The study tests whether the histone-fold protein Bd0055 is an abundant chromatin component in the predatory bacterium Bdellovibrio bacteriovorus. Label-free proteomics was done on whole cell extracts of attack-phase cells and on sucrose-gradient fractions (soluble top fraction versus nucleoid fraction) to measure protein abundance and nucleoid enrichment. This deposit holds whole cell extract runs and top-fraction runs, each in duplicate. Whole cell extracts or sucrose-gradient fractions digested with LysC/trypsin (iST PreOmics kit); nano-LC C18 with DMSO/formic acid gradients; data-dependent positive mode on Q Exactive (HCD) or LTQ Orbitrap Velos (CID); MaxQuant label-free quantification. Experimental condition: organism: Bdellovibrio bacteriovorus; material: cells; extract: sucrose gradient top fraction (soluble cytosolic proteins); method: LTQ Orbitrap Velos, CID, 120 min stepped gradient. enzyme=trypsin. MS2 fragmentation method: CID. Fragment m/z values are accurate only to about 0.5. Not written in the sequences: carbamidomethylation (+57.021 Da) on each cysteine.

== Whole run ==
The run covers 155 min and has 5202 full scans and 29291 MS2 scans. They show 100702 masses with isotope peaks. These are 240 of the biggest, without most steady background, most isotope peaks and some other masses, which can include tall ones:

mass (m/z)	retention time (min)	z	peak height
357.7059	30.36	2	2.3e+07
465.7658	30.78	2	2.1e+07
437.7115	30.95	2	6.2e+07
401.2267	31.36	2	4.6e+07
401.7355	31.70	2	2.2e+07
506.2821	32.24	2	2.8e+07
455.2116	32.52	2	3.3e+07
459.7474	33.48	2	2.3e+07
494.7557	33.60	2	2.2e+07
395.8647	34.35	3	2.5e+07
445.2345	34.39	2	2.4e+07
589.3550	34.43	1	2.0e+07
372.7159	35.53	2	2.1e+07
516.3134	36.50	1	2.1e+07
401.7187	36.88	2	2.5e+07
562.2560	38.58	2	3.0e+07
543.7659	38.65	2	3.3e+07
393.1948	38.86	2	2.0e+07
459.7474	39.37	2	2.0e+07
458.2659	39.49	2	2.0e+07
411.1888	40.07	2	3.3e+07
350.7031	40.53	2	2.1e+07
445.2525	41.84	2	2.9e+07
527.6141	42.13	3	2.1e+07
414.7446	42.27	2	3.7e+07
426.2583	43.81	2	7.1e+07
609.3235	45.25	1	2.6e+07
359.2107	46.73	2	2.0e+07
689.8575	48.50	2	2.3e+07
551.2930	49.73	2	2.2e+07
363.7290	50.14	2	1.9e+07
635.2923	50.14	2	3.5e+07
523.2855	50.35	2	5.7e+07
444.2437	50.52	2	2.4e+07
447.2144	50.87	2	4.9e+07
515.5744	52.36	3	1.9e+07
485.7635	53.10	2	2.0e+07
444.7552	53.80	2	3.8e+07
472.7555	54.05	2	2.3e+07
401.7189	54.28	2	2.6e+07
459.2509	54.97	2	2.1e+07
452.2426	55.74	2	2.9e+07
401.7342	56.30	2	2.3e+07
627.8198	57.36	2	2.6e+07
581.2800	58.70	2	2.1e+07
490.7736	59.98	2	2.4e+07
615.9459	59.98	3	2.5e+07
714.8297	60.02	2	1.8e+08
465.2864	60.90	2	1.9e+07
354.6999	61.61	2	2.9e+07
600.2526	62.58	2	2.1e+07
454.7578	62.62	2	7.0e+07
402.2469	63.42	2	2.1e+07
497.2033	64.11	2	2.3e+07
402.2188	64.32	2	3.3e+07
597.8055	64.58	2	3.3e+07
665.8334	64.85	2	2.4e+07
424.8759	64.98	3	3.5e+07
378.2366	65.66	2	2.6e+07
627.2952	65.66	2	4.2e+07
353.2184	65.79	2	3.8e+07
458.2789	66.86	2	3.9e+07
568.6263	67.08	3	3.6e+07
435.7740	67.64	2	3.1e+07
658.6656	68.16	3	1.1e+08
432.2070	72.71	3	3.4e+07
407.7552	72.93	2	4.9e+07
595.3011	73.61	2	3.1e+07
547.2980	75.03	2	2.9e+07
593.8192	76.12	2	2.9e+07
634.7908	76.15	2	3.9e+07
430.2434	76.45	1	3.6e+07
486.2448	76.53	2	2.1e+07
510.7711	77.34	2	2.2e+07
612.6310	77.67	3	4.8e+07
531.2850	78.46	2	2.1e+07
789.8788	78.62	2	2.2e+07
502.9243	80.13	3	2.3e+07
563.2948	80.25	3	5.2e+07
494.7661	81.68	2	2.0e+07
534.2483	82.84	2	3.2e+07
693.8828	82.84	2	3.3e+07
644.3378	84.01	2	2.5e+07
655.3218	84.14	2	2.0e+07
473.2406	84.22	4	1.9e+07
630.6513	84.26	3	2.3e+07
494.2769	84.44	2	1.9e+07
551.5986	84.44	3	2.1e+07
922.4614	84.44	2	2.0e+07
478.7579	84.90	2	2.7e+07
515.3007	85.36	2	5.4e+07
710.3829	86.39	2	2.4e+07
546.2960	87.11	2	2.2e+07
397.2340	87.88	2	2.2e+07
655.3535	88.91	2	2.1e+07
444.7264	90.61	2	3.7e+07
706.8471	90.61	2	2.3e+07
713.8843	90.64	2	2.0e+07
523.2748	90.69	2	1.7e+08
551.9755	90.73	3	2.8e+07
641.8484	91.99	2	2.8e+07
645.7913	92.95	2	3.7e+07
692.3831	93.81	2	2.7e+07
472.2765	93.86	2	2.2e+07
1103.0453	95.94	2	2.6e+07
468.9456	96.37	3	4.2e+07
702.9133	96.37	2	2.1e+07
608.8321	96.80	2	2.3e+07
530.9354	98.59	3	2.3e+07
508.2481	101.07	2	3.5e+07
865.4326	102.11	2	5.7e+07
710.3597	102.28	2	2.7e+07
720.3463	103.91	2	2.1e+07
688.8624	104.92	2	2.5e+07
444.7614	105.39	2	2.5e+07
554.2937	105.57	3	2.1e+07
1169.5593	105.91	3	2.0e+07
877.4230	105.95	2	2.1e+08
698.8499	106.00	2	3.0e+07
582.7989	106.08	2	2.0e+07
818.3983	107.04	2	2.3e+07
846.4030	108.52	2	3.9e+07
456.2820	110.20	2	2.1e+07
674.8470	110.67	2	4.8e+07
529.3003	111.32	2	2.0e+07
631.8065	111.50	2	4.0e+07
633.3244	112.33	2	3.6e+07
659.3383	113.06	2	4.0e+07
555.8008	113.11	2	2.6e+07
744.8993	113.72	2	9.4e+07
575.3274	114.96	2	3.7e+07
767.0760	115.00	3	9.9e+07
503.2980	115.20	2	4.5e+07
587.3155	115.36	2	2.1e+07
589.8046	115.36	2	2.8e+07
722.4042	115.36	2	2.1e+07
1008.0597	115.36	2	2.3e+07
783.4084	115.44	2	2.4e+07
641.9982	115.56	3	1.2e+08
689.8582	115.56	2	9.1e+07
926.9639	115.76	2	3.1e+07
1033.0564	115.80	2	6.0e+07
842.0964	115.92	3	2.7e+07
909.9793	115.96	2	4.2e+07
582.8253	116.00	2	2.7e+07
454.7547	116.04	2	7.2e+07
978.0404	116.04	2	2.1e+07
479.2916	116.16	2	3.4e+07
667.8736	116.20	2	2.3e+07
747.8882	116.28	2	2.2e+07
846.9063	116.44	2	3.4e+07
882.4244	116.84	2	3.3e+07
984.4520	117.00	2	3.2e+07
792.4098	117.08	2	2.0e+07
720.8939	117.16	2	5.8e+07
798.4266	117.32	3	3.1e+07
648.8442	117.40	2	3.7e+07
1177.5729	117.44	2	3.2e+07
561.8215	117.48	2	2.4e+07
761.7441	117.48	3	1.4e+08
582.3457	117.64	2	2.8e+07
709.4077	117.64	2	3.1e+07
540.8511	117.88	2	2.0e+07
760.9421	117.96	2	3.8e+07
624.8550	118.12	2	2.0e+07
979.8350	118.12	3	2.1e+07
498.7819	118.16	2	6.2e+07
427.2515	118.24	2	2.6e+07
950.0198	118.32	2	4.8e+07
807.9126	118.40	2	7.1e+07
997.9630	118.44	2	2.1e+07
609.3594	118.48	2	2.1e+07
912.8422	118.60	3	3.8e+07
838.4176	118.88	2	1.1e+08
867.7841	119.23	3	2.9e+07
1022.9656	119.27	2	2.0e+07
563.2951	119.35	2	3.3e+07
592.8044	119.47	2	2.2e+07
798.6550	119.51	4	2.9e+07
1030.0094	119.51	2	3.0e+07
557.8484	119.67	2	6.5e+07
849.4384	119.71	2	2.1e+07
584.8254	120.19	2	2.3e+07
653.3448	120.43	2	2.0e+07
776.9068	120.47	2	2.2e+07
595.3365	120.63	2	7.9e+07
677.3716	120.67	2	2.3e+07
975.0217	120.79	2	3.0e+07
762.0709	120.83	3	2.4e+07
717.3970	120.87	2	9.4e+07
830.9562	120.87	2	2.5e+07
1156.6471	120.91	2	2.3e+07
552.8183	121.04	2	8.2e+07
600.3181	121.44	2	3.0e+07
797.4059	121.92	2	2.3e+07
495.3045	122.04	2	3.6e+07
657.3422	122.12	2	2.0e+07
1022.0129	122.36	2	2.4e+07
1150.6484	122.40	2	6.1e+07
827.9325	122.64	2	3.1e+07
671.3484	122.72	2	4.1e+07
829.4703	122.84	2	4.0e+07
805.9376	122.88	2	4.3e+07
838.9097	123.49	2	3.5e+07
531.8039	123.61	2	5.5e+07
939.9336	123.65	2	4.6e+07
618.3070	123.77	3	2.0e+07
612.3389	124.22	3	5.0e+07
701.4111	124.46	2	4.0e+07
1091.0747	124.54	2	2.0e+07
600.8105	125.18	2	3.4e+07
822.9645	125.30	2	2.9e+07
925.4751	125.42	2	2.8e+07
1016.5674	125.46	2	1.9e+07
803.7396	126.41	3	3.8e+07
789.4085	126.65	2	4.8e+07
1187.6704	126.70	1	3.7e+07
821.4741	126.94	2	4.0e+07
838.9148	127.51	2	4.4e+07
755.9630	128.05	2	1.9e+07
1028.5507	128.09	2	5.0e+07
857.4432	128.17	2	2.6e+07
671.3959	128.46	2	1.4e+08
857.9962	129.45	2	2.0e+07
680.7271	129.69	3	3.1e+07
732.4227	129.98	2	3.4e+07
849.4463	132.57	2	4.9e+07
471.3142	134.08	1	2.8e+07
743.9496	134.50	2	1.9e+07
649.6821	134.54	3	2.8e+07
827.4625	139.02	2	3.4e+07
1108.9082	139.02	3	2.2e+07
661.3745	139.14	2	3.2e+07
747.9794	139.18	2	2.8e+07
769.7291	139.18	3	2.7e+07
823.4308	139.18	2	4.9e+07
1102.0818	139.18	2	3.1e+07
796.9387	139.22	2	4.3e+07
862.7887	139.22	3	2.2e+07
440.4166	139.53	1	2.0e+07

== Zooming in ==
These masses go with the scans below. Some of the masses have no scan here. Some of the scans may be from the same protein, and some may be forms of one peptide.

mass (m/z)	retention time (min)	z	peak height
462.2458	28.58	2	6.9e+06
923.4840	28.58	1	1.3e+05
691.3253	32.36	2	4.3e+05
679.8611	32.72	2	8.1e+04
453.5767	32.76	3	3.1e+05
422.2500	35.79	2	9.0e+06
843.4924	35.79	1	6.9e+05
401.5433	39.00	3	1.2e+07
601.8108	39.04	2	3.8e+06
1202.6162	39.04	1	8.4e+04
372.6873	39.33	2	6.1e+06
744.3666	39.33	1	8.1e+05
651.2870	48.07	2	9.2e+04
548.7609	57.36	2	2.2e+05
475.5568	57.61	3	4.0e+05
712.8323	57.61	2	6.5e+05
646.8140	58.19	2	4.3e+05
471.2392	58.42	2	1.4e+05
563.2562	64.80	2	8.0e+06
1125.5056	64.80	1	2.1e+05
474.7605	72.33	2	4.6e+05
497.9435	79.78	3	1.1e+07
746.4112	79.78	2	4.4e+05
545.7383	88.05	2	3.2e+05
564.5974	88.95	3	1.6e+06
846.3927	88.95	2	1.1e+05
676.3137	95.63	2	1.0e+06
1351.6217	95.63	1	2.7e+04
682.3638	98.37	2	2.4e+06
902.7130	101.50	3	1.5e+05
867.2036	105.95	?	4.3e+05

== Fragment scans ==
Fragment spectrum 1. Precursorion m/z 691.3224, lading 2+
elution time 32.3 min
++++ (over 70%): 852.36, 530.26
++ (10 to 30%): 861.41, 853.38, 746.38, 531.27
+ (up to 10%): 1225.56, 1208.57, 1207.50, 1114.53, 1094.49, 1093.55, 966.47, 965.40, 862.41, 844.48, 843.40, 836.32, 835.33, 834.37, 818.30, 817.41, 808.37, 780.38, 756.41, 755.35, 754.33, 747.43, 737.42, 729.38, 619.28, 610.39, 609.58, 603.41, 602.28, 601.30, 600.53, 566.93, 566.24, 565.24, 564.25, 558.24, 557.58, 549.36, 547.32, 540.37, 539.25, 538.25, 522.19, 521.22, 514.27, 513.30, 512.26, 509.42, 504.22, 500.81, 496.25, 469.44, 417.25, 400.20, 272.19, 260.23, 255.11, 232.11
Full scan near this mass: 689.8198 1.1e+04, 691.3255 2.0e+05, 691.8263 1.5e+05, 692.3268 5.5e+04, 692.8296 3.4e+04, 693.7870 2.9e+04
Match: YSNRDTDLQNR
Confidence: highly likely
Source protein: Tail-specific protease (prc, Q6MP94)
Labelled peaks:
- 272.19: y_2-17
- 417.25: y_3
- 504.22: b_4-17
- 509.42: y_8^2+
- 513.30: y_4-17
- 514.27: y_4-17 isotope
- 521.22: b_4
- 522.19: b_4 isotope
- 530.26: y_4
- 531.27: y_4 isotope
- 566.24: y_9^2+
- 619.28: b_5-17
- 746.38: y_6
- 747.43: y_6 isotope
- 834.37: b_7-18
- 843.40: y_7-18
- 852.36: b_7
- 853.38: b_7 isotope
- 861.41: y_7
- 862.41: y_7 isotope
- 965.40: b_8
- 966.47: b_8 isotope
- 1093.55: b_9
- 1094.49: b_9 isotope
- 1207.50: b_10
- 1208.57: b_10 isotope

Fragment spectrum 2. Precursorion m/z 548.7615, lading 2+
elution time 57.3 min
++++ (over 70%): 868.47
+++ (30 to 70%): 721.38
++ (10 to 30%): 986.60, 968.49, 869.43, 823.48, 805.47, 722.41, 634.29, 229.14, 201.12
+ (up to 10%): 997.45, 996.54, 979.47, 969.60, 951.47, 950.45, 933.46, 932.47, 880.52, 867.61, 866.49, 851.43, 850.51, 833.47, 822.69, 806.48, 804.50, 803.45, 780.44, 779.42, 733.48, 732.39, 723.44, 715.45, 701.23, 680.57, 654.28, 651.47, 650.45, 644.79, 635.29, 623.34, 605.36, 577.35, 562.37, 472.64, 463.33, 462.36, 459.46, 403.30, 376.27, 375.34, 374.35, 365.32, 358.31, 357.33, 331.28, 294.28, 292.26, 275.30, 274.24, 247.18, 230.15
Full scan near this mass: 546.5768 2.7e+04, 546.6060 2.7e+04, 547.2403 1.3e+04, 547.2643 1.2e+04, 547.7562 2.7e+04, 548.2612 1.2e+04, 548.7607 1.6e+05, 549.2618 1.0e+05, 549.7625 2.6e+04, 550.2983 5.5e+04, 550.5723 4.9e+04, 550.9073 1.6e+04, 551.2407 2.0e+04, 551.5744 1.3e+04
Match: VEFSGSDEVK
Confidence: almost certain
Source protein: Putative helicase/SNF2 family domain protein (Bd1666, Q6MMG5)
Labelled peaks:
- 201.12: a_2
- 229.14: b_2
- 357.33: y_3-18
- 376.27: b_3
- 463.33: b_4
- 577.35: y_5
- 634.29: y_6
- 635.29: y_6 isotope
- 721.38: y_7
- 823.48: a_8
- 833.47: b_8-18
- 850.51: y_8-18
- 868.47: y_8
- 869.43: y_8 isotope
- 932.47: b_9-18
- 950.45: b_9
- 951.47: b_9 isotope
- 979.47: y_9-18

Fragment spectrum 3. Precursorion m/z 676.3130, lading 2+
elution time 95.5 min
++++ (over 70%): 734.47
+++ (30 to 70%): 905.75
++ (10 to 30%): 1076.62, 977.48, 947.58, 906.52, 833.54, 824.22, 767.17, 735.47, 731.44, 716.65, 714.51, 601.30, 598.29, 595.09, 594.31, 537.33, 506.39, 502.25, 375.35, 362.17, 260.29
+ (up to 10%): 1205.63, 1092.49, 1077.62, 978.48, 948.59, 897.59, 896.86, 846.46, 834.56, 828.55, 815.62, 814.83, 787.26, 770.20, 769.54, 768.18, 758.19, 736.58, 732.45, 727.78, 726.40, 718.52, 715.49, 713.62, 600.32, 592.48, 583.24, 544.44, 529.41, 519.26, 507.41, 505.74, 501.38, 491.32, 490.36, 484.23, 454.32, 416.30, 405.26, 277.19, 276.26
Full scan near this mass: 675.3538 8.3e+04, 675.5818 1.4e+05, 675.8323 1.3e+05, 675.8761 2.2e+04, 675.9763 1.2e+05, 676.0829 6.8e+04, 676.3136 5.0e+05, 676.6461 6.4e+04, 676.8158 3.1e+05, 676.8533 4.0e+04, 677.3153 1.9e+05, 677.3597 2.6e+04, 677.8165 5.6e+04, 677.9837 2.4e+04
Match: GAM[Oxidation]ENVIDMDLK
Confidence: almost certain
Source protein: Tail-specific protease (prc, Q6MP94)
Labelled peaks:
- 260.29: y_2
- 276.26: b_3
- 375.35: y_3
- 405.26: b_4
- 501.38: b_5-18
- 502.25: b_5-17
- 506.39: y_4
- 507.41: y_4 isotope
- 519.26: b_5
- 600.32: b_6-18
- 601.30: b_6-17
- 731.44: b_7
- 732.45: b_7 isotope
- 734.47: y_6
- 735.47: y_6 isotope
- 815.62: y_7-18
- 828.55: b_8-18
- 833.54: y_7
- 834.56: y_7 isotope
- 846.46: b_8
- 947.58: y_8
- 948.59: y_8 isotope
- 977.48: b_9
- 978.48: b_9 isotope
- 1076.62: y_9
- 1077.62: y_9 isotope
- 1092.49: b_10
- 1205.63: b_11

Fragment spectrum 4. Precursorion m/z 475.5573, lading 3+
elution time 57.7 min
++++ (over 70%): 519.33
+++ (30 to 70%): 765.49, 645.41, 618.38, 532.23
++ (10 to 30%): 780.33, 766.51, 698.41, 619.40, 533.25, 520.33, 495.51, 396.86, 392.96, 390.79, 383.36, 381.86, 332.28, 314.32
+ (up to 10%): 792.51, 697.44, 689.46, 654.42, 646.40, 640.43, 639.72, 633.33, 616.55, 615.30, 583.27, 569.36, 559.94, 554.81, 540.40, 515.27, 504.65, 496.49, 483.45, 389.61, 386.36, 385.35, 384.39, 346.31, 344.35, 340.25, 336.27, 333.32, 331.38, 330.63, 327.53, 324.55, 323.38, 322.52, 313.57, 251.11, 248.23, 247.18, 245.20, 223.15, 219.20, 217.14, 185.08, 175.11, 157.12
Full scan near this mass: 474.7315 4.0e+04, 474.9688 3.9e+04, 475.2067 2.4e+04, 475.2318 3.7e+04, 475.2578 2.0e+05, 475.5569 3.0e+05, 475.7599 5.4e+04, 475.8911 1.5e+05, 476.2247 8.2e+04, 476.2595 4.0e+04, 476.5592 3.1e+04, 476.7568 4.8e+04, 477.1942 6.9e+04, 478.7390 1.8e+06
Match: NRDCSFLDAAQK
Confidence: almost certain
Source protein: Tail-specific protease (prc, Q6MP94)
Labelled peaks:
- 314.32: y_6-18^2+
- 323.38: y_6^2+
- 346.31: y_3
- 381.86: b_6-18^2+
- 386.36: b_3
- 390.79: b_6^2+
- 396.86: y_7^2+
- 532.23: y_5
- 533.25: y_5 isotope
- 540.40: b_9^2+
- 615.30: b_5-18
- 633.33: b_5
- 645.41: y_6
- 646.40: y_6 isotope
- 780.33: b_6
- 792.51: y_7

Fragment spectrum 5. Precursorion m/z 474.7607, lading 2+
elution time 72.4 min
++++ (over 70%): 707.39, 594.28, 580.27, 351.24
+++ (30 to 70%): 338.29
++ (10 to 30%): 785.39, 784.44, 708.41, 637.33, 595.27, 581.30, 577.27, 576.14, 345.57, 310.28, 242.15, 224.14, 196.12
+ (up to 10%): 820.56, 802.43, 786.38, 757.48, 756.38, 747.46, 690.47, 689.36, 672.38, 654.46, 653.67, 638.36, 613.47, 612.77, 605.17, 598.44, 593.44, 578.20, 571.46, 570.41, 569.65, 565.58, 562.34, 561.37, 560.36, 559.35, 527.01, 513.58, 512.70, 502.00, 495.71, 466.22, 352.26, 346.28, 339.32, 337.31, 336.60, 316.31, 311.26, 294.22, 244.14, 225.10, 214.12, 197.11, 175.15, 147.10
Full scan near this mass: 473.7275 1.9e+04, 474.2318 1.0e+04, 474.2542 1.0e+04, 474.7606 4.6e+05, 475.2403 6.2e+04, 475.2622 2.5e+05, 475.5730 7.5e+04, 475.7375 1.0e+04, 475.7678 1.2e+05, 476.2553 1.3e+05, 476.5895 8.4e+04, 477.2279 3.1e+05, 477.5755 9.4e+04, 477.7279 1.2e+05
Match: QLIQDGFK
Confidence: almost certain
Source protein: GTP cyclohydrolase FolE2 (folE2, Q6MKE9)
Labelled peaks:
- 147.10: y_1
- 214.12: a_2
- 224.14: b_2-18
- 242.15: b_2
- 294.22: y_2
- 337.31: b_3-18
- 338.29: b_3-17
- 351.24: y_3
- 352.26: y_3 isotope
- 577.27: y_5-17
- 578.20: y_5-17 isotope
- 580.27: b_5-18
- 594.28: y_5
- 595.27: y_5 isotope
- 598.44: b_5
- 637.33: b_6-18
- 689.36: y_6-18
- 707.39: y_6
- 708.41: y_6 isotope
- 784.44: b_7-18

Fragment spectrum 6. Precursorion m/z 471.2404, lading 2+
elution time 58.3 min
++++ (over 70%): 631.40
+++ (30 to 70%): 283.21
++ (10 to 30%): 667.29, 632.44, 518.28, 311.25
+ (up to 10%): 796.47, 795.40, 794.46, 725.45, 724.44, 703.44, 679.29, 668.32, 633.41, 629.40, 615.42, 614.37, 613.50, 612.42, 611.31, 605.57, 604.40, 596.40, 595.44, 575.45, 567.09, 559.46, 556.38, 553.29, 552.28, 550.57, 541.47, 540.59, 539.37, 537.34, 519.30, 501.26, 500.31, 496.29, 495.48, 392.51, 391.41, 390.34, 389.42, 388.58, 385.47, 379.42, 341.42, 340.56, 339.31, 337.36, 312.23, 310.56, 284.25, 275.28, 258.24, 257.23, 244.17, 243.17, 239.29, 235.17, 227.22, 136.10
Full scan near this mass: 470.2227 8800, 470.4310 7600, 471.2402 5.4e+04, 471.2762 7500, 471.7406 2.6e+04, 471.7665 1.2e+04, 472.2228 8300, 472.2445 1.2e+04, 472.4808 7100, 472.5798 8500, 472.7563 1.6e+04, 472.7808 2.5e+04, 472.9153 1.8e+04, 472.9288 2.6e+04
Match: FYLQDQK
Confidence: almost certain
Source protein: Putative helicase/SNF2 family domain protein (Bd1666, Q6MMG5)
Labelled peaks:
- 136.10: immonium Y
- 257.23: y_2-18
- 258.24: y_2-17
- 275.28: y_2
- 283.21: a_2
- 311.25: b_2
- 390.34: y_3
- 391.41: y_3 isotope
- 500.31: y_4-18
- 501.26: y_4-17
- 518.28: y_4
- 519.30: y_4 isotope
- 552.28: b_4
- 614.37: y_5-17
- 615.42: y_5-17 isotope
- 631.40: y_5
- 632.44: y_5 isotope
- 667.29: b_5
- 668.32: b_5 isotope
- 794.46: y_6
- 795.40: b_6
- 796.47: b_6 isotope

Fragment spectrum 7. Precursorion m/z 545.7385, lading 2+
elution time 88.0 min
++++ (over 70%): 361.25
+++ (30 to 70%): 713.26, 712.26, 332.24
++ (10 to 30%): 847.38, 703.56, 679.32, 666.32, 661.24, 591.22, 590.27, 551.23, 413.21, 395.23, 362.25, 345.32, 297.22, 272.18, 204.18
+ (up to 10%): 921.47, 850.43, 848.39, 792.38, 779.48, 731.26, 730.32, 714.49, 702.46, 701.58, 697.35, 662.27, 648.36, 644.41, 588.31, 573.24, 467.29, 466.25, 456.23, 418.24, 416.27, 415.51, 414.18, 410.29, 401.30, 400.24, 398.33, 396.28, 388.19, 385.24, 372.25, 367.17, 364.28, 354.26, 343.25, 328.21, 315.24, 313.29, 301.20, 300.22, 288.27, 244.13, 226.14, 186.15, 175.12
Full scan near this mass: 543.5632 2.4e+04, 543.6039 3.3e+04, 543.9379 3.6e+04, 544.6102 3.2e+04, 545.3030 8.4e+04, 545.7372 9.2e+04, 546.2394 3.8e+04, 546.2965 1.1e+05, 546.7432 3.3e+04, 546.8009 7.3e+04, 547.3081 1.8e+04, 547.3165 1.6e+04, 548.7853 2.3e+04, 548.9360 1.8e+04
Match: QDWANDWR
Confidence: highly likely
Source protein: Type II secretion system protein J (Bd1588, Q6MMN8)
Labelled peaks:
- 175.12: y_1
- 226.14: b_2-18
- 244.13: b_2
- 343.25: y_2-18
- 361.25: y_2
- 362.25: y_2 isotope
- 413.21: b_3-17
- 414.18: b_3-17 isotope
- 573.24: y_4-17
- 590.27: y_4
- 591.22: y_4 isotope
- 661.24: y_5
- 662.27: y_5 isotope
- 712.26: b_6-18
- 730.32: b_6
- 731.26: b_6 isotope
- 847.38: y_6
- 848.39: y_6 isotope

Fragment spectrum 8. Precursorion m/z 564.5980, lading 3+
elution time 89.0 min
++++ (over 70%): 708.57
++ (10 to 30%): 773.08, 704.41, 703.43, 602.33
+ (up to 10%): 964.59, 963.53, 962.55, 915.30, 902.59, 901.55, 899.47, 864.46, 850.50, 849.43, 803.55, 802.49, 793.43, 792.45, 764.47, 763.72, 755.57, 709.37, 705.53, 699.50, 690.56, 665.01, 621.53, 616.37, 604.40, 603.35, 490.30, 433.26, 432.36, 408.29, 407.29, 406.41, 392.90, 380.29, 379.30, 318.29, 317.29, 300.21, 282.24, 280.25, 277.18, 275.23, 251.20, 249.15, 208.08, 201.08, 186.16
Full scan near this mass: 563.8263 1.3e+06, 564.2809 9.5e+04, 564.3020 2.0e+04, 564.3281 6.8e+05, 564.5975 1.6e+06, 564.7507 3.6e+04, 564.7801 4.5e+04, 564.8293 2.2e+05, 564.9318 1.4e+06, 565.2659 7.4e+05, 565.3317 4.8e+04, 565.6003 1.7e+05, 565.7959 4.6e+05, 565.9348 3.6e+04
Match: FESSTEFTFDPEKK
Confidence: almost certain
Source protein: Tail-specific protease (prc, Q6MP94)
Labelled peaks:
- 249.15: a_2
- 275.23: y_2
- 277.18: b_2
- 665.01: y_11^2+
- 708.57: y_12^2+
- 773.08: y_13^2+

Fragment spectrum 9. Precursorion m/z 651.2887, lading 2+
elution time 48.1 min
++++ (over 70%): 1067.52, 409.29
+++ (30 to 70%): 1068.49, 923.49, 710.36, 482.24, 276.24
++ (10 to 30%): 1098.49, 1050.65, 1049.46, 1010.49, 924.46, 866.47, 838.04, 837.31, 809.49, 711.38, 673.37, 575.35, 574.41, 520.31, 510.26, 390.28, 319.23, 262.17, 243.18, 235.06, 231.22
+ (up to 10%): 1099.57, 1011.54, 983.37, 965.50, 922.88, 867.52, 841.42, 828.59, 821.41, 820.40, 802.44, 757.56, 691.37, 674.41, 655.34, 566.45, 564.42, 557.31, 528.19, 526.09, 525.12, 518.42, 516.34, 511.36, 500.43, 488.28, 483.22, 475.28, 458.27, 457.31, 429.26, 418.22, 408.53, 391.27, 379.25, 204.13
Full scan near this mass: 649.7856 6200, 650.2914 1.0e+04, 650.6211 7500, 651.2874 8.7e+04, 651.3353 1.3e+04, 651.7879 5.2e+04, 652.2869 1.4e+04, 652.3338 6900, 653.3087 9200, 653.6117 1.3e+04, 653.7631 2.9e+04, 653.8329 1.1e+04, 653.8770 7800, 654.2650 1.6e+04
Match: SM[Oxidation]GSGGVVEYDGK
Confidence: almost certain
Source protein: Putative helicase/SNF2 family domain protein (Bd1666, Q6MMG5)
Labelled peaks:
- 204.13: y_2
- 235.06: b_2
- 319.23: y_3
- 379.25: b_4
- 418.22: b_5-18
- 475.28: b_6-18
- 482.24: y_4
- 483.22: y_4 isotope
- 673.37: b_8-18
- 674.41: b_8-18 isotope
- 691.37: b_8
- 710.36: y_6
- 711.38: y_6 isotope
- 802.44: b_9-18
- 809.49: y_7
- 820.40: b_9
- 821.41: b_9 isotope
- 866.47: y_8
- 867.52: y_8 isotope
- 923.49: y_9
- 924.46: y_9 isotope
- 965.50: b_10-18
- 983.37: b_10
- 1010.49: y_10
- 1011.54: y_10 isotope
- 1049.46: y_11-18
- 1067.52: y_11
- 1068.49: y_11 isotope
- 1098.49: b_11
- 1099.57: b_11 isotope

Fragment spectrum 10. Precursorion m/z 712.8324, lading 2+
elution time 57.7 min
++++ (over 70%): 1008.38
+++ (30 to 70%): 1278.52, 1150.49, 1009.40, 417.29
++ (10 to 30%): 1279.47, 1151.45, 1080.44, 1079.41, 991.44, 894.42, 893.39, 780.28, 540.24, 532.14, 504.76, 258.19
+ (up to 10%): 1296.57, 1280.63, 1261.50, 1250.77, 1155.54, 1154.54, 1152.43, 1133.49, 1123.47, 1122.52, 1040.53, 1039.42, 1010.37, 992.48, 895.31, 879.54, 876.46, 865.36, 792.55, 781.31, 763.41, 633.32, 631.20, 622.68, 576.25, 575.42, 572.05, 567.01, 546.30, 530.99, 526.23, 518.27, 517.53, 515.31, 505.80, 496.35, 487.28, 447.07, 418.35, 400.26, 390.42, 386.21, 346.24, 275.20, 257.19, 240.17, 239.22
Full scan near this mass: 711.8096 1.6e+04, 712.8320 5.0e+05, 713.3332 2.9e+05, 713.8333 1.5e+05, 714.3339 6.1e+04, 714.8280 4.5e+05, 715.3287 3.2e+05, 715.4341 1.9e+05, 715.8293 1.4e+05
Same neutral mass as scan 4, at another charge and at about the same time. Recurring here: that scan's b_3, b_5, b_6, b_9^2+, y_3, y_5 and y_7.
Match: NRDCSFLDAAQK
Confidence: almost certain
Source protein: Tail-specific protease (prc, Q6MP94)
Labelled peaks:
- 257.19: y_2-18
- 258.19: y_2-17
- 275.20: y_2
- 346.24: y_3
- 386.21: b_3
- 400.26: y_4-17
- 417.29: y_4
- 418.35: y_4 isotope
- 504.76: b_8^2+
- 515.31: y_5-17
- 518.27: a_4
- 532.14: y_5
- 540.24: b_9^2+
- 546.30: b_4
- 633.32: b_5
- 780.28: b_6
- 781.31: b_6 isotope
- 792.55: y_7
- 865.36: a_7
- 879.54: y_8
- 893.39: b_7
- 894.42: b_7 isotope
- 991.44: b_8-17
- 992.48: b_8-17 isotope
- 1008.38: b_8
- 1009.40: b_8 isotope
- 1039.42: y_9
- 1040.53: y_9 isotope
- 1079.41: b_9
- 1080.44: b_9 isotope
- 1122.52: a_10
- 1133.49: b_10-17
- 1150.49: b_10
- 1151.45: b_10 isotope
- 1154.54: y_10
- 1155.54: y_10 isotope
- 1261.50: b_11-17
- 1278.52: b_11
- 1279.47: b_11 isotope

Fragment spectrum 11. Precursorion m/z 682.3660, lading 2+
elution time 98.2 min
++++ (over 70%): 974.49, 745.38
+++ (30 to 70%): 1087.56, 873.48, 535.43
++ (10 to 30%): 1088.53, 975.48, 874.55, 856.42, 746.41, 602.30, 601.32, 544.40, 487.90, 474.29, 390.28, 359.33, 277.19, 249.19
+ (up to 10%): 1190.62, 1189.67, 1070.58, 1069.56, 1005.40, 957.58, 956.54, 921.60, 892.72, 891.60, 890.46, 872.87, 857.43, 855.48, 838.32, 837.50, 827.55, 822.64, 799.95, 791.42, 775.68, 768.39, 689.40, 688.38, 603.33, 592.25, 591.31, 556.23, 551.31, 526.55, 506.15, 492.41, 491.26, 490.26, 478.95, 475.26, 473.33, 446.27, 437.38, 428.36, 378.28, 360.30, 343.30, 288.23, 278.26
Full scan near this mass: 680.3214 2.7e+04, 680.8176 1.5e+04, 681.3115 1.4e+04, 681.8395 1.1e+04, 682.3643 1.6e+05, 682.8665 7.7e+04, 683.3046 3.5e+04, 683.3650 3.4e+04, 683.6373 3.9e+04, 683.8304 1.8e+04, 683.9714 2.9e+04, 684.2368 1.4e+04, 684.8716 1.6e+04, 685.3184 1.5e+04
Match: IYLTQGDVDAIR
Confidence: almost certain
Source protein: Tail-specific protease (prc, Q6MP94)
Labelled peaks:
- 249.19: a_2
- 277.19: b_2
- 288.23: y_2
- 359.33: y_3
- 390.28: b_3
- 437.38: y_8^2+
- 473.33: b_4-18
- 474.29: y_4
- 475.26: y_4 isotope
- 487.90: y_9^2+
- 491.26: b_4
- 492.41: b_4 isotope
- 535.43: y_10-18^2+
- 544.40: y_10^2+
- 556.23: y_5-17
- 591.31: a_5
- 601.32: b_5-18
- 688.38: y_6
- 689.40: y_6 isotope
- 745.38: y_7
- 746.41: y_7 isotope
- 791.42: b_7
- 855.48: y_8-18
- 856.42: y_8-17
- 857.43: y_8-17 isotope
- 873.48: y_8
- 874.55: y_8 isotope
- 890.46: b_8
- 956.54: y_9-18
- 974.49: y_9
- 975.48: y_9 isotope
- 1005.40: b_9
- 1069.56: y_10-18
- 1087.56: y_10
- 1088.53: y_10 isotope
- 1189.67: b_11
- 1190.62: b_11 isotope

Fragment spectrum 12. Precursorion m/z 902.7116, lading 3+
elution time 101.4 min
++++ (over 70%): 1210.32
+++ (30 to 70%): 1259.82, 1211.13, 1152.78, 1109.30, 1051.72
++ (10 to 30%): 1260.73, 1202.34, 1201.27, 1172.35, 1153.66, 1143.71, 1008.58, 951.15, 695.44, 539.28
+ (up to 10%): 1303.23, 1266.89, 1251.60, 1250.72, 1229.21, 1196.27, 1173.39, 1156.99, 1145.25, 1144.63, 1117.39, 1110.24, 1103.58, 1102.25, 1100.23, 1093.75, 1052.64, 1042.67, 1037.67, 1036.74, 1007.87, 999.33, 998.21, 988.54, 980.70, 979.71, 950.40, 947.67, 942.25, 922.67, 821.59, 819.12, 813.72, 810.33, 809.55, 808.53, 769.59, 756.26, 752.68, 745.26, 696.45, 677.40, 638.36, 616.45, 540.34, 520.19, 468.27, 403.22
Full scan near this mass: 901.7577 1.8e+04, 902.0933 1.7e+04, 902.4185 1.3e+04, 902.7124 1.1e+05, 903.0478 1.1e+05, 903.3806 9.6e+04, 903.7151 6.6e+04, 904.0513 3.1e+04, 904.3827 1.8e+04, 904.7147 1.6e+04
Match: unassigned

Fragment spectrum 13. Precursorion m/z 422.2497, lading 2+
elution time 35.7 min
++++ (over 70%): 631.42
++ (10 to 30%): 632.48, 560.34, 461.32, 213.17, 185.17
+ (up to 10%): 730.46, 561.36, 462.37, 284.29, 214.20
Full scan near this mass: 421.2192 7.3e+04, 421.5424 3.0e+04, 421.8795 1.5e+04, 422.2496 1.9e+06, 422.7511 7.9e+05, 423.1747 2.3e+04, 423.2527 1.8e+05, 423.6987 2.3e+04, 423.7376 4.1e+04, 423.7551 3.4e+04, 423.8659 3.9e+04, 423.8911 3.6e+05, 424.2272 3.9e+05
Match: IVAVGQEK
Confidence: almost certain
Source protein: Tail-specific protease (prc, Q6MP94)
Labelled peaks:
- 185.17: a_2
- 213.17: b_2
- 284.29: b_3
- 461.32: y_4
- 462.37: y_4 isotope
- 560.34: y_5
- 561.36: y_5 isotope
- 631.42: y_6
- 632.48: y_6 isotope
- 730.46: y_7

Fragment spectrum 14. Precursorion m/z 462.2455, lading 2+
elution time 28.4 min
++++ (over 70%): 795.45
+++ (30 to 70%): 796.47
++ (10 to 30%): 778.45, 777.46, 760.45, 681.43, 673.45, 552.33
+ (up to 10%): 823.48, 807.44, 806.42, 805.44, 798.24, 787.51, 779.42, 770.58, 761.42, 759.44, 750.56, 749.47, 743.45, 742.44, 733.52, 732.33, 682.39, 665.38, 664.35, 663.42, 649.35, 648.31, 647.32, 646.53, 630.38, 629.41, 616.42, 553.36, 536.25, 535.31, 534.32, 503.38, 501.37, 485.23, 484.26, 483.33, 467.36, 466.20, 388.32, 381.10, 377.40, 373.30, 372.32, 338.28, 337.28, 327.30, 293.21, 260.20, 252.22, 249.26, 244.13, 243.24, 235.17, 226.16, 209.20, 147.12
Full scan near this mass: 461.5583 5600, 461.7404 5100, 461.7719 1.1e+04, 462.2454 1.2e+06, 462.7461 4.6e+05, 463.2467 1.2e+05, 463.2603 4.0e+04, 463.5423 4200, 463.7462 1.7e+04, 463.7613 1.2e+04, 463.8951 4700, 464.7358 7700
Match: KNEEYLK
Confidence: almost certain
Source protein: Tail-specific protease (prc, Q6MP94)
Labelled peaks:
- 147.12: y_1
- 226.16: b_2-17
- 260.20: y_2
- 484.26: b_4-17
- 485.23: b_4-17 isotope
- 501.37: b_4
- 534.32: y_4-18
- 535.31: y_4-17
- 552.33: y_4
- 553.36: y_4 isotope
- 647.32: b_5-17
- 648.31: b_5-17 isotope
- 663.42: y_5-18
- 681.43: y_5
- 682.39: y_5 isotope
- 749.47: a_6
- 759.44: b_6-18
- 760.45: b_6-17
- 761.42: b_6-17 isotope
- 777.46: b_6
- 795.45: y_6
- 796.47: y_6 isotope

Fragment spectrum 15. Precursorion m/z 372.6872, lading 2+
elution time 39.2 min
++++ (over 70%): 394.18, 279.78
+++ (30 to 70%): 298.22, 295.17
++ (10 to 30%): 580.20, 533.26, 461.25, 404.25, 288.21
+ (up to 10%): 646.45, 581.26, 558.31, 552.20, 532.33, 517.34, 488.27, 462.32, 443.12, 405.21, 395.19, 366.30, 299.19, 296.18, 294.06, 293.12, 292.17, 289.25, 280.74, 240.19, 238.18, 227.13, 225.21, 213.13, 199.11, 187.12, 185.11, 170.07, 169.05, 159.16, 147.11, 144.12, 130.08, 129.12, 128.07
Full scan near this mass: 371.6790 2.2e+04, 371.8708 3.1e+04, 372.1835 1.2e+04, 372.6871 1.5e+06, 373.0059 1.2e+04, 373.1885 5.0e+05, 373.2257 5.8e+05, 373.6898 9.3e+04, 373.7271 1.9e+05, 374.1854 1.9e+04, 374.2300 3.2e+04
Match: EGPGAWK
Confidence: highly likely
Source protein: Tail-specific protease (prc, Q6MP94)
Labelled peaks:
- 129.12: y_1-18
- 147.11: y_1
- 279.78: y_5^2+
- 394.18: b_5-18
- 395.19: b_5-18 isotope
- 404.25: y_3
- 405.21: y_3 isotope
- 461.25: y_4
- 462.32: y_4 isotope
- 558.31: y_5
- 580.20: b_6-18
- 581.26: b_6-18 isotope

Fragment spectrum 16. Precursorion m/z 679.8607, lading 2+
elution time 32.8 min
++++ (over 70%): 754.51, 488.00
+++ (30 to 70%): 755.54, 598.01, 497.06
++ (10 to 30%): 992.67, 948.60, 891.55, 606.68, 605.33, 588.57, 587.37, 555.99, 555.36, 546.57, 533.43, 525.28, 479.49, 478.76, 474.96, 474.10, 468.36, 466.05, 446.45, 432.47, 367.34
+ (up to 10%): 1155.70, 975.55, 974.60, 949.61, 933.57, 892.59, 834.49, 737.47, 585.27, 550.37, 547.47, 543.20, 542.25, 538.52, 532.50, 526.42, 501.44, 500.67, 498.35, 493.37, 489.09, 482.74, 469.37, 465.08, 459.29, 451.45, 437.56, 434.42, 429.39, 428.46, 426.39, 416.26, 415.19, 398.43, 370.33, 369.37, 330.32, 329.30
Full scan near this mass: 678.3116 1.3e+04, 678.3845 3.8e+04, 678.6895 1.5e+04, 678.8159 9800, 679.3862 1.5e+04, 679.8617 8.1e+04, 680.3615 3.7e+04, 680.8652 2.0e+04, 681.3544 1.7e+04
Match: RAVVVGGDHTYGK
Confidence: almost certain
Source protein: Tail-specific protease (prc, Q6MP94)
Labelled peaks:
- 367.34: y_3
- 398.43: a_4
- 426.39: b_4
- 446.45: b_9^2+
- 468.36: y_4
- 469.37: y_4 isotope
- 488.00: b_10-18^2+
- 497.06: b_10^2+
- 525.28: b_5
- 526.42: b_5 isotope
- 587.37: y_5-18
- 598.01: b_12-18^2+
- 605.33: y_5
- 737.47: b_8-17
- 754.51: b_8
- 755.54: b_8 isotope
- 834.49: y_8
- 891.55: b_9
- 892.59: b_9 isotope
- 933.57: y_9
- 974.60: b_10-18
- 992.67: b_10
- 1155.70: b_11

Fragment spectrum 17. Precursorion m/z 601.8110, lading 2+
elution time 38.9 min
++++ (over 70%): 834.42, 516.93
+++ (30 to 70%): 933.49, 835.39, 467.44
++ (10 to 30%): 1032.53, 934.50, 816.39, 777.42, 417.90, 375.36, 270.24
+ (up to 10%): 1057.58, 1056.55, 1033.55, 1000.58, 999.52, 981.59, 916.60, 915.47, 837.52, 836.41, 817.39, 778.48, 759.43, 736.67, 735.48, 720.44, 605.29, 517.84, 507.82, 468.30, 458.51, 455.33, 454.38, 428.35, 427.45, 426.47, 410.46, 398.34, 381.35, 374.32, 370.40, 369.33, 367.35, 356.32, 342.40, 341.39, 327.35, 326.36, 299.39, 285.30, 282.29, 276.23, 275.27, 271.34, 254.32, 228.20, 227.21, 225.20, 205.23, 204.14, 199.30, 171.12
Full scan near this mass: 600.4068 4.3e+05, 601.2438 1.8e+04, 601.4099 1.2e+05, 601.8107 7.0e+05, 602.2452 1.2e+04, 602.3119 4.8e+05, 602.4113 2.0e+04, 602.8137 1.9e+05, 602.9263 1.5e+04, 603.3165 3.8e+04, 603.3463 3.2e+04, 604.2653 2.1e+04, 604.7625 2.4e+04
Against scan 16, the neutral mass is about 156.10 Da lighter. The peaks in common include that scan's y_3, y_4, y_5, y_8 and y_9. Shifted by that mass: that scan's b_4 to 270.24 (b_3 here), b_5 to 369.33 (b_4 here), b_9 to 735.48 (b_8 here), b_11 to 999.52 (b_10 here).
Match: AVVVGGDHTYGK
Confidence: almost certain
Source protein: Tail-specific protease (prc, Q6MP94)
Labelled peaks:
- 171.12: b_2
- 204.14: y_2
- 270.24: b_3
- 341.39: a_4
- 367.35: y_3
- 369.33: b_4
- 398.34: a_5
- 417.90: y_8^2+
- 455.33: a_6
- 467.44: y_9^2+
- 468.30: y_4
- 516.93: y_10^2+
- 605.29: y_5
- 720.44: y_6
- 735.48: b_8
- 736.67: b_8 isotope
- 759.43: y_7-18
- 777.42: y_7
- 778.48: y_7 isotope
- 816.39: y_8-18
- 834.42: y_8
- 835.39: y_8 isotope
- 915.47: y_9-18
- 916.60: y_9-18 isotope
- 933.49: y_9
- 934.50: y_9 isotope
- 999.52: b_10
- 1000.58: b_10 isotope
- 1032.53: y_10
- 1033.55: y_10 isotope
- 1056.55: b_11
- 1057.58: b_11 isotope

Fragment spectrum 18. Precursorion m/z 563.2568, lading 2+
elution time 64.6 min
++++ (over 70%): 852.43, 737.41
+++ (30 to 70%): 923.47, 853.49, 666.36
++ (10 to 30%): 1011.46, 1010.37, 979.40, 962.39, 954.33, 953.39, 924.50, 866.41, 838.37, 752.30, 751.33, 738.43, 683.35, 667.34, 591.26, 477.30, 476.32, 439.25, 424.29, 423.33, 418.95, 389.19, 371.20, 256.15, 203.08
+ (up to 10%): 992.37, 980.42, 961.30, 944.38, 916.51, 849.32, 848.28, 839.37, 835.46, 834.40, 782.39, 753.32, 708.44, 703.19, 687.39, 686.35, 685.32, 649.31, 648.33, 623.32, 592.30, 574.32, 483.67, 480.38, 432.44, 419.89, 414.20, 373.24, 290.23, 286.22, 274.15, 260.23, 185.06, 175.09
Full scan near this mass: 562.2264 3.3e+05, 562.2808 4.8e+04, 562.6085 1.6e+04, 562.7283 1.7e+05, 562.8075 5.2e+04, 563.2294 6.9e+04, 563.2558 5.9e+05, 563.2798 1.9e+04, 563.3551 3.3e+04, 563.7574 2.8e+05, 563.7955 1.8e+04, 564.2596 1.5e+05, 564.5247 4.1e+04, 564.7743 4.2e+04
Match: DSADANEYLK
Confidence: almost certain
Source protein: Tail-specific protease (prc, Q6MP94)
Labelled peaks:
- 175.09: a_2
- 185.06: b_2-18
- 203.08: b_2
- 256.15: b_3-18
- 260.23: y_2
- 274.15: b_3
- 371.20: b_4-18
- 389.19: b_4
- 423.33: y_3
- 574.32: b_6
- 648.33: y_5-18
- 666.36: y_5
- 667.34: y_5 isotope
- 685.32: b_7-18
- 686.35: b_7-17
- 703.19: b_7
- 737.41: y_6
- 738.43: y_6 isotope
- 834.40: y_7-18
- 838.37: a_8
- 848.28: b_8-18
- 849.32: b_8-17
- 852.43: y_7
- 853.49: y_7 isotope
- 866.41: b_8
- 923.47: y_8
- 924.50: y_8 isotope
- 962.39: b_9-17
- 979.40: b_9
- 980.42: b_9 isotope
- 1010.37: y_9
- 1011.46: y_9 isotope

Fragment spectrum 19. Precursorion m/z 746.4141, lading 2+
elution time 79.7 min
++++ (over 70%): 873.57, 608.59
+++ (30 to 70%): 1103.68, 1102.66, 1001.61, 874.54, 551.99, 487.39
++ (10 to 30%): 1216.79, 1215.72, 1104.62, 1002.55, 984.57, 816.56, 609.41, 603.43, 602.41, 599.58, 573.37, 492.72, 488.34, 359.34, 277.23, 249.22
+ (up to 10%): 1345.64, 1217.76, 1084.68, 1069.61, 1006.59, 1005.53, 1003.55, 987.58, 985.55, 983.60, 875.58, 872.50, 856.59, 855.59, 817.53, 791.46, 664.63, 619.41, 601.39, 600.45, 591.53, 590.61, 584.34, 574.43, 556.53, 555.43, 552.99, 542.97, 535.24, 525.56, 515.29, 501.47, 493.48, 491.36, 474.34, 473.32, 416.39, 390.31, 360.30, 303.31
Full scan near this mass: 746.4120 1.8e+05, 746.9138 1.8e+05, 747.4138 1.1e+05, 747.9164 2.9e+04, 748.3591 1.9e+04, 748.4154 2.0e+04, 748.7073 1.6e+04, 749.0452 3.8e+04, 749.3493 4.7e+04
Against scan 11, this peptide measures about 128.10 Da heavier. Recurring here: scan 11's b_2, b_3, b_4, b_7 and b_9. Shifted by that mass: that scan's y_2 to 416.39 (y_3 here), y_3 to 487.39 (y_4 here), y_6 to 816.56 (y_7 here), y_7 to 873.57 (y_8 here), y_8 to 1001.61 (y_9 here).
Match: IYLTQGDVDAIRK
Confidence: almost certain
Source protein: Tail-specific protease (prc, Q6MP94)
Labelled peaks:
- 249.22: a_2
- 277.23: b_2
- 303.31: y_2
- 390.31: b_3
- 416.39: y_3
- 473.32: b_4-18
- 474.34: b_4-17
- 487.39: y_4
- 488.34: y_4 isotope
- 491.36: b_4
- 501.47: y_9^2+
- 542.97: y_10-18^2+
- 551.99: y_10^2+
- 584.34: y_5-18
- 591.53: a_5
- 599.58: y_11-18^2+
- 601.39: b_5-18
- 602.41: y_5 or b_5-17
- 608.59: y_11^2+
- 619.41: b_5
- 791.46: b_7
- 816.56: y_7
- 817.53: y_7 isotope
- 855.59: y_8-18
- 872.50: b_8-18
- 873.57: y_8
- 874.54: y_8 isotope
- 983.60: y_9-18
- 984.57: y_9-17
- 985.55: y_9-17 isotope
- 987.58: b_9-18
- 1001.61: y_9
- 1002.55: y_9 isotope
- 1005.53: b_9
- 1006.59: b_9 isotope
- 1084.68: y_10-18
- 1102.66: y_10
- 1103.68: y_10 isotope
- 1215.72: y_11
- 1216.79: y_11 isotope
- 1345.64: b_12

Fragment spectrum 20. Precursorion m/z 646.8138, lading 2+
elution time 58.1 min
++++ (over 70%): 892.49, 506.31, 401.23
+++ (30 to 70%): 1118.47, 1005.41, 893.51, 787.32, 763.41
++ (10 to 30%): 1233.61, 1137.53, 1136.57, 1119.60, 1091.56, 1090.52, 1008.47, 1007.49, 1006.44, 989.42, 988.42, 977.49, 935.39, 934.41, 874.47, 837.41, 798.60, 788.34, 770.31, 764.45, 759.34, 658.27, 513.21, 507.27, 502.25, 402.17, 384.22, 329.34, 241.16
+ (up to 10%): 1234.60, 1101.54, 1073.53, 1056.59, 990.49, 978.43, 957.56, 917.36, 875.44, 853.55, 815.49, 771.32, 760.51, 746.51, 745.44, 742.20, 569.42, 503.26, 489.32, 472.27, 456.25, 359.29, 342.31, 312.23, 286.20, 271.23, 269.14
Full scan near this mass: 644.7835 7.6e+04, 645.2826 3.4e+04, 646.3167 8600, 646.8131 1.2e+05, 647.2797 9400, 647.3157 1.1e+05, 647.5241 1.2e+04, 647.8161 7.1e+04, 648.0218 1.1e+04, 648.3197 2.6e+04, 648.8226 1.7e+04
Match: REDEQEFALR
Confidence: almost certain
Source protein: GTP cyclohydrolase FolE2 (folE2, Q6MKE9)
Labelled peaks:
- 269.14: b_2-17
- 271.23: y_2-17
- 286.20: b_2
- 342.31: y_3-17
- 359.29: y_3
- 384.22: b_3-17
- 401.23: b_3
- 402.17: b_3 isotope
- 489.32: y_4-17
- 502.25: a_4
- 506.31: y_4
- 507.27: y_4 isotope
- 513.21: b_4-17
- 658.27: b_5
- 745.44: y_6-18
- 759.34: a_6
- 763.41: y_6
- 764.45: y_6 isotope
- 770.31: b_6-17
- 771.32: b_6-17 isotope
- 787.32: b_6
- 788.34: b_6 isotope
- 874.47: y_7-18
- 892.49: y_7
- 893.51: y_7 isotope
- 917.36: b_7-17
- 934.41: b_7
- 935.39: b_7 isotope
- 977.49: a_8
- 988.42: b_8-17
- 989.42: b_8-17 isotope
- 1005.41: b_8
- 1006.44: b_8 isotope
- 1007.49: y_8
- 1008.47: y_8 isotope
- 1090.52: a_9
- 1101.54: b_9-17
- 1118.47: b_9
- 1119.60: b_9 isotope
- 1136.57: y_9
- 1137.53: y_9 isotope

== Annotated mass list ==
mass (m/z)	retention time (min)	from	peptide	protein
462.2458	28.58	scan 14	KNEEYLK	prc
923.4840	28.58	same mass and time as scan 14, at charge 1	KNEEYLK	prc
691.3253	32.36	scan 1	YSNRDTDLQNR	prc
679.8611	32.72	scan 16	RAVVVGGDHTYGK	prc
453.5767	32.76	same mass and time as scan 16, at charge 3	RAVVVGGDHTYGK	prc
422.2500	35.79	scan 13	IVAVGQEK	prc
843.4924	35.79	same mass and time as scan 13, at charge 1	IVAVGQEK	prc
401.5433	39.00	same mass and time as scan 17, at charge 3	AVVVGGDHTYGK	prc
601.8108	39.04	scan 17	AVVVGGDHTYGK	prc
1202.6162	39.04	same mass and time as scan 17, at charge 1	AVVVGGDHTYGK	prc
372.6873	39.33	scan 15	EGPGAWK	prc
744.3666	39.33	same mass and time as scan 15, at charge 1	EGPGAWK	prc
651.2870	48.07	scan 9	SM[Oxidation]GSGGVVEYDGK	Putative helicase/SNF2 family domain protein (Q6MMG5)
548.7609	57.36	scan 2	VEFSGSDEVK	Putative helicase/SNF2 family domain protein (Q6MMG5)
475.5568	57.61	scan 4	NRDCSFLDAAQK	prc
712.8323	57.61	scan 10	NRDCSFLDAAQK	prc
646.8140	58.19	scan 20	REDEQEFALR	folE2
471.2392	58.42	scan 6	FYLQDQK	Putative helicase/SNF2 family domain protein (Q6MMG5)
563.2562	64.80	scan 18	DSADANEYLK	prc
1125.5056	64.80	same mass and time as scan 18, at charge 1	DSADANEYLK	prc
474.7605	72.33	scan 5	QLIQDGFK	folE2
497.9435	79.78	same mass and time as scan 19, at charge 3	IYLTQGDVDAIRK	prc
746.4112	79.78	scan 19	IYLTQGDVDAIRK	prc
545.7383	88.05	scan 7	QDWANDWR	Type II secretion system protein J (Q6MMN8)
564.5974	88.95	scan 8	FESSTEFTFDPEKK	prc
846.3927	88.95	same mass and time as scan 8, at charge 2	FESSTEFTFDPEKK	prc
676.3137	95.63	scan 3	GAM[Oxidation]ENVIDMDLK	prc
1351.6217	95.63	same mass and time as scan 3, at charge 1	GAM[Oxidation]ENVIDMDLK	prc
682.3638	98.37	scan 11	IYLTQGDVDAIR	prc
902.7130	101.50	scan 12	unknown	-
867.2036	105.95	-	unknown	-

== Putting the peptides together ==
- Scans 1, 3, 4, 8, 10, 11, 13, 14, 15, 16, 17, 18 and 19: 12 peptides of Tail-specific protease (prc, Q6MP94). These scans cover residues 50-60, 74-86, 97-108, 131-144, 149-158, 273-292, 471-483, 560-566 and 634-640 of its 673 residues.
- Scans 2, 6 and 9: 3 peptides of Putative helicase/SNF2 family domain protein (Bd1666, Q6MMG5). These scans cover residues 318-324, 347-356 and 757-769 of its 1330 residues.
- Scans 5 and 20: 2 peptides of GTP cyclohydrolase FolE2 (folE2, Q6MKE9). These scans cover residues 164-171 and 239-248 of its 304 residues.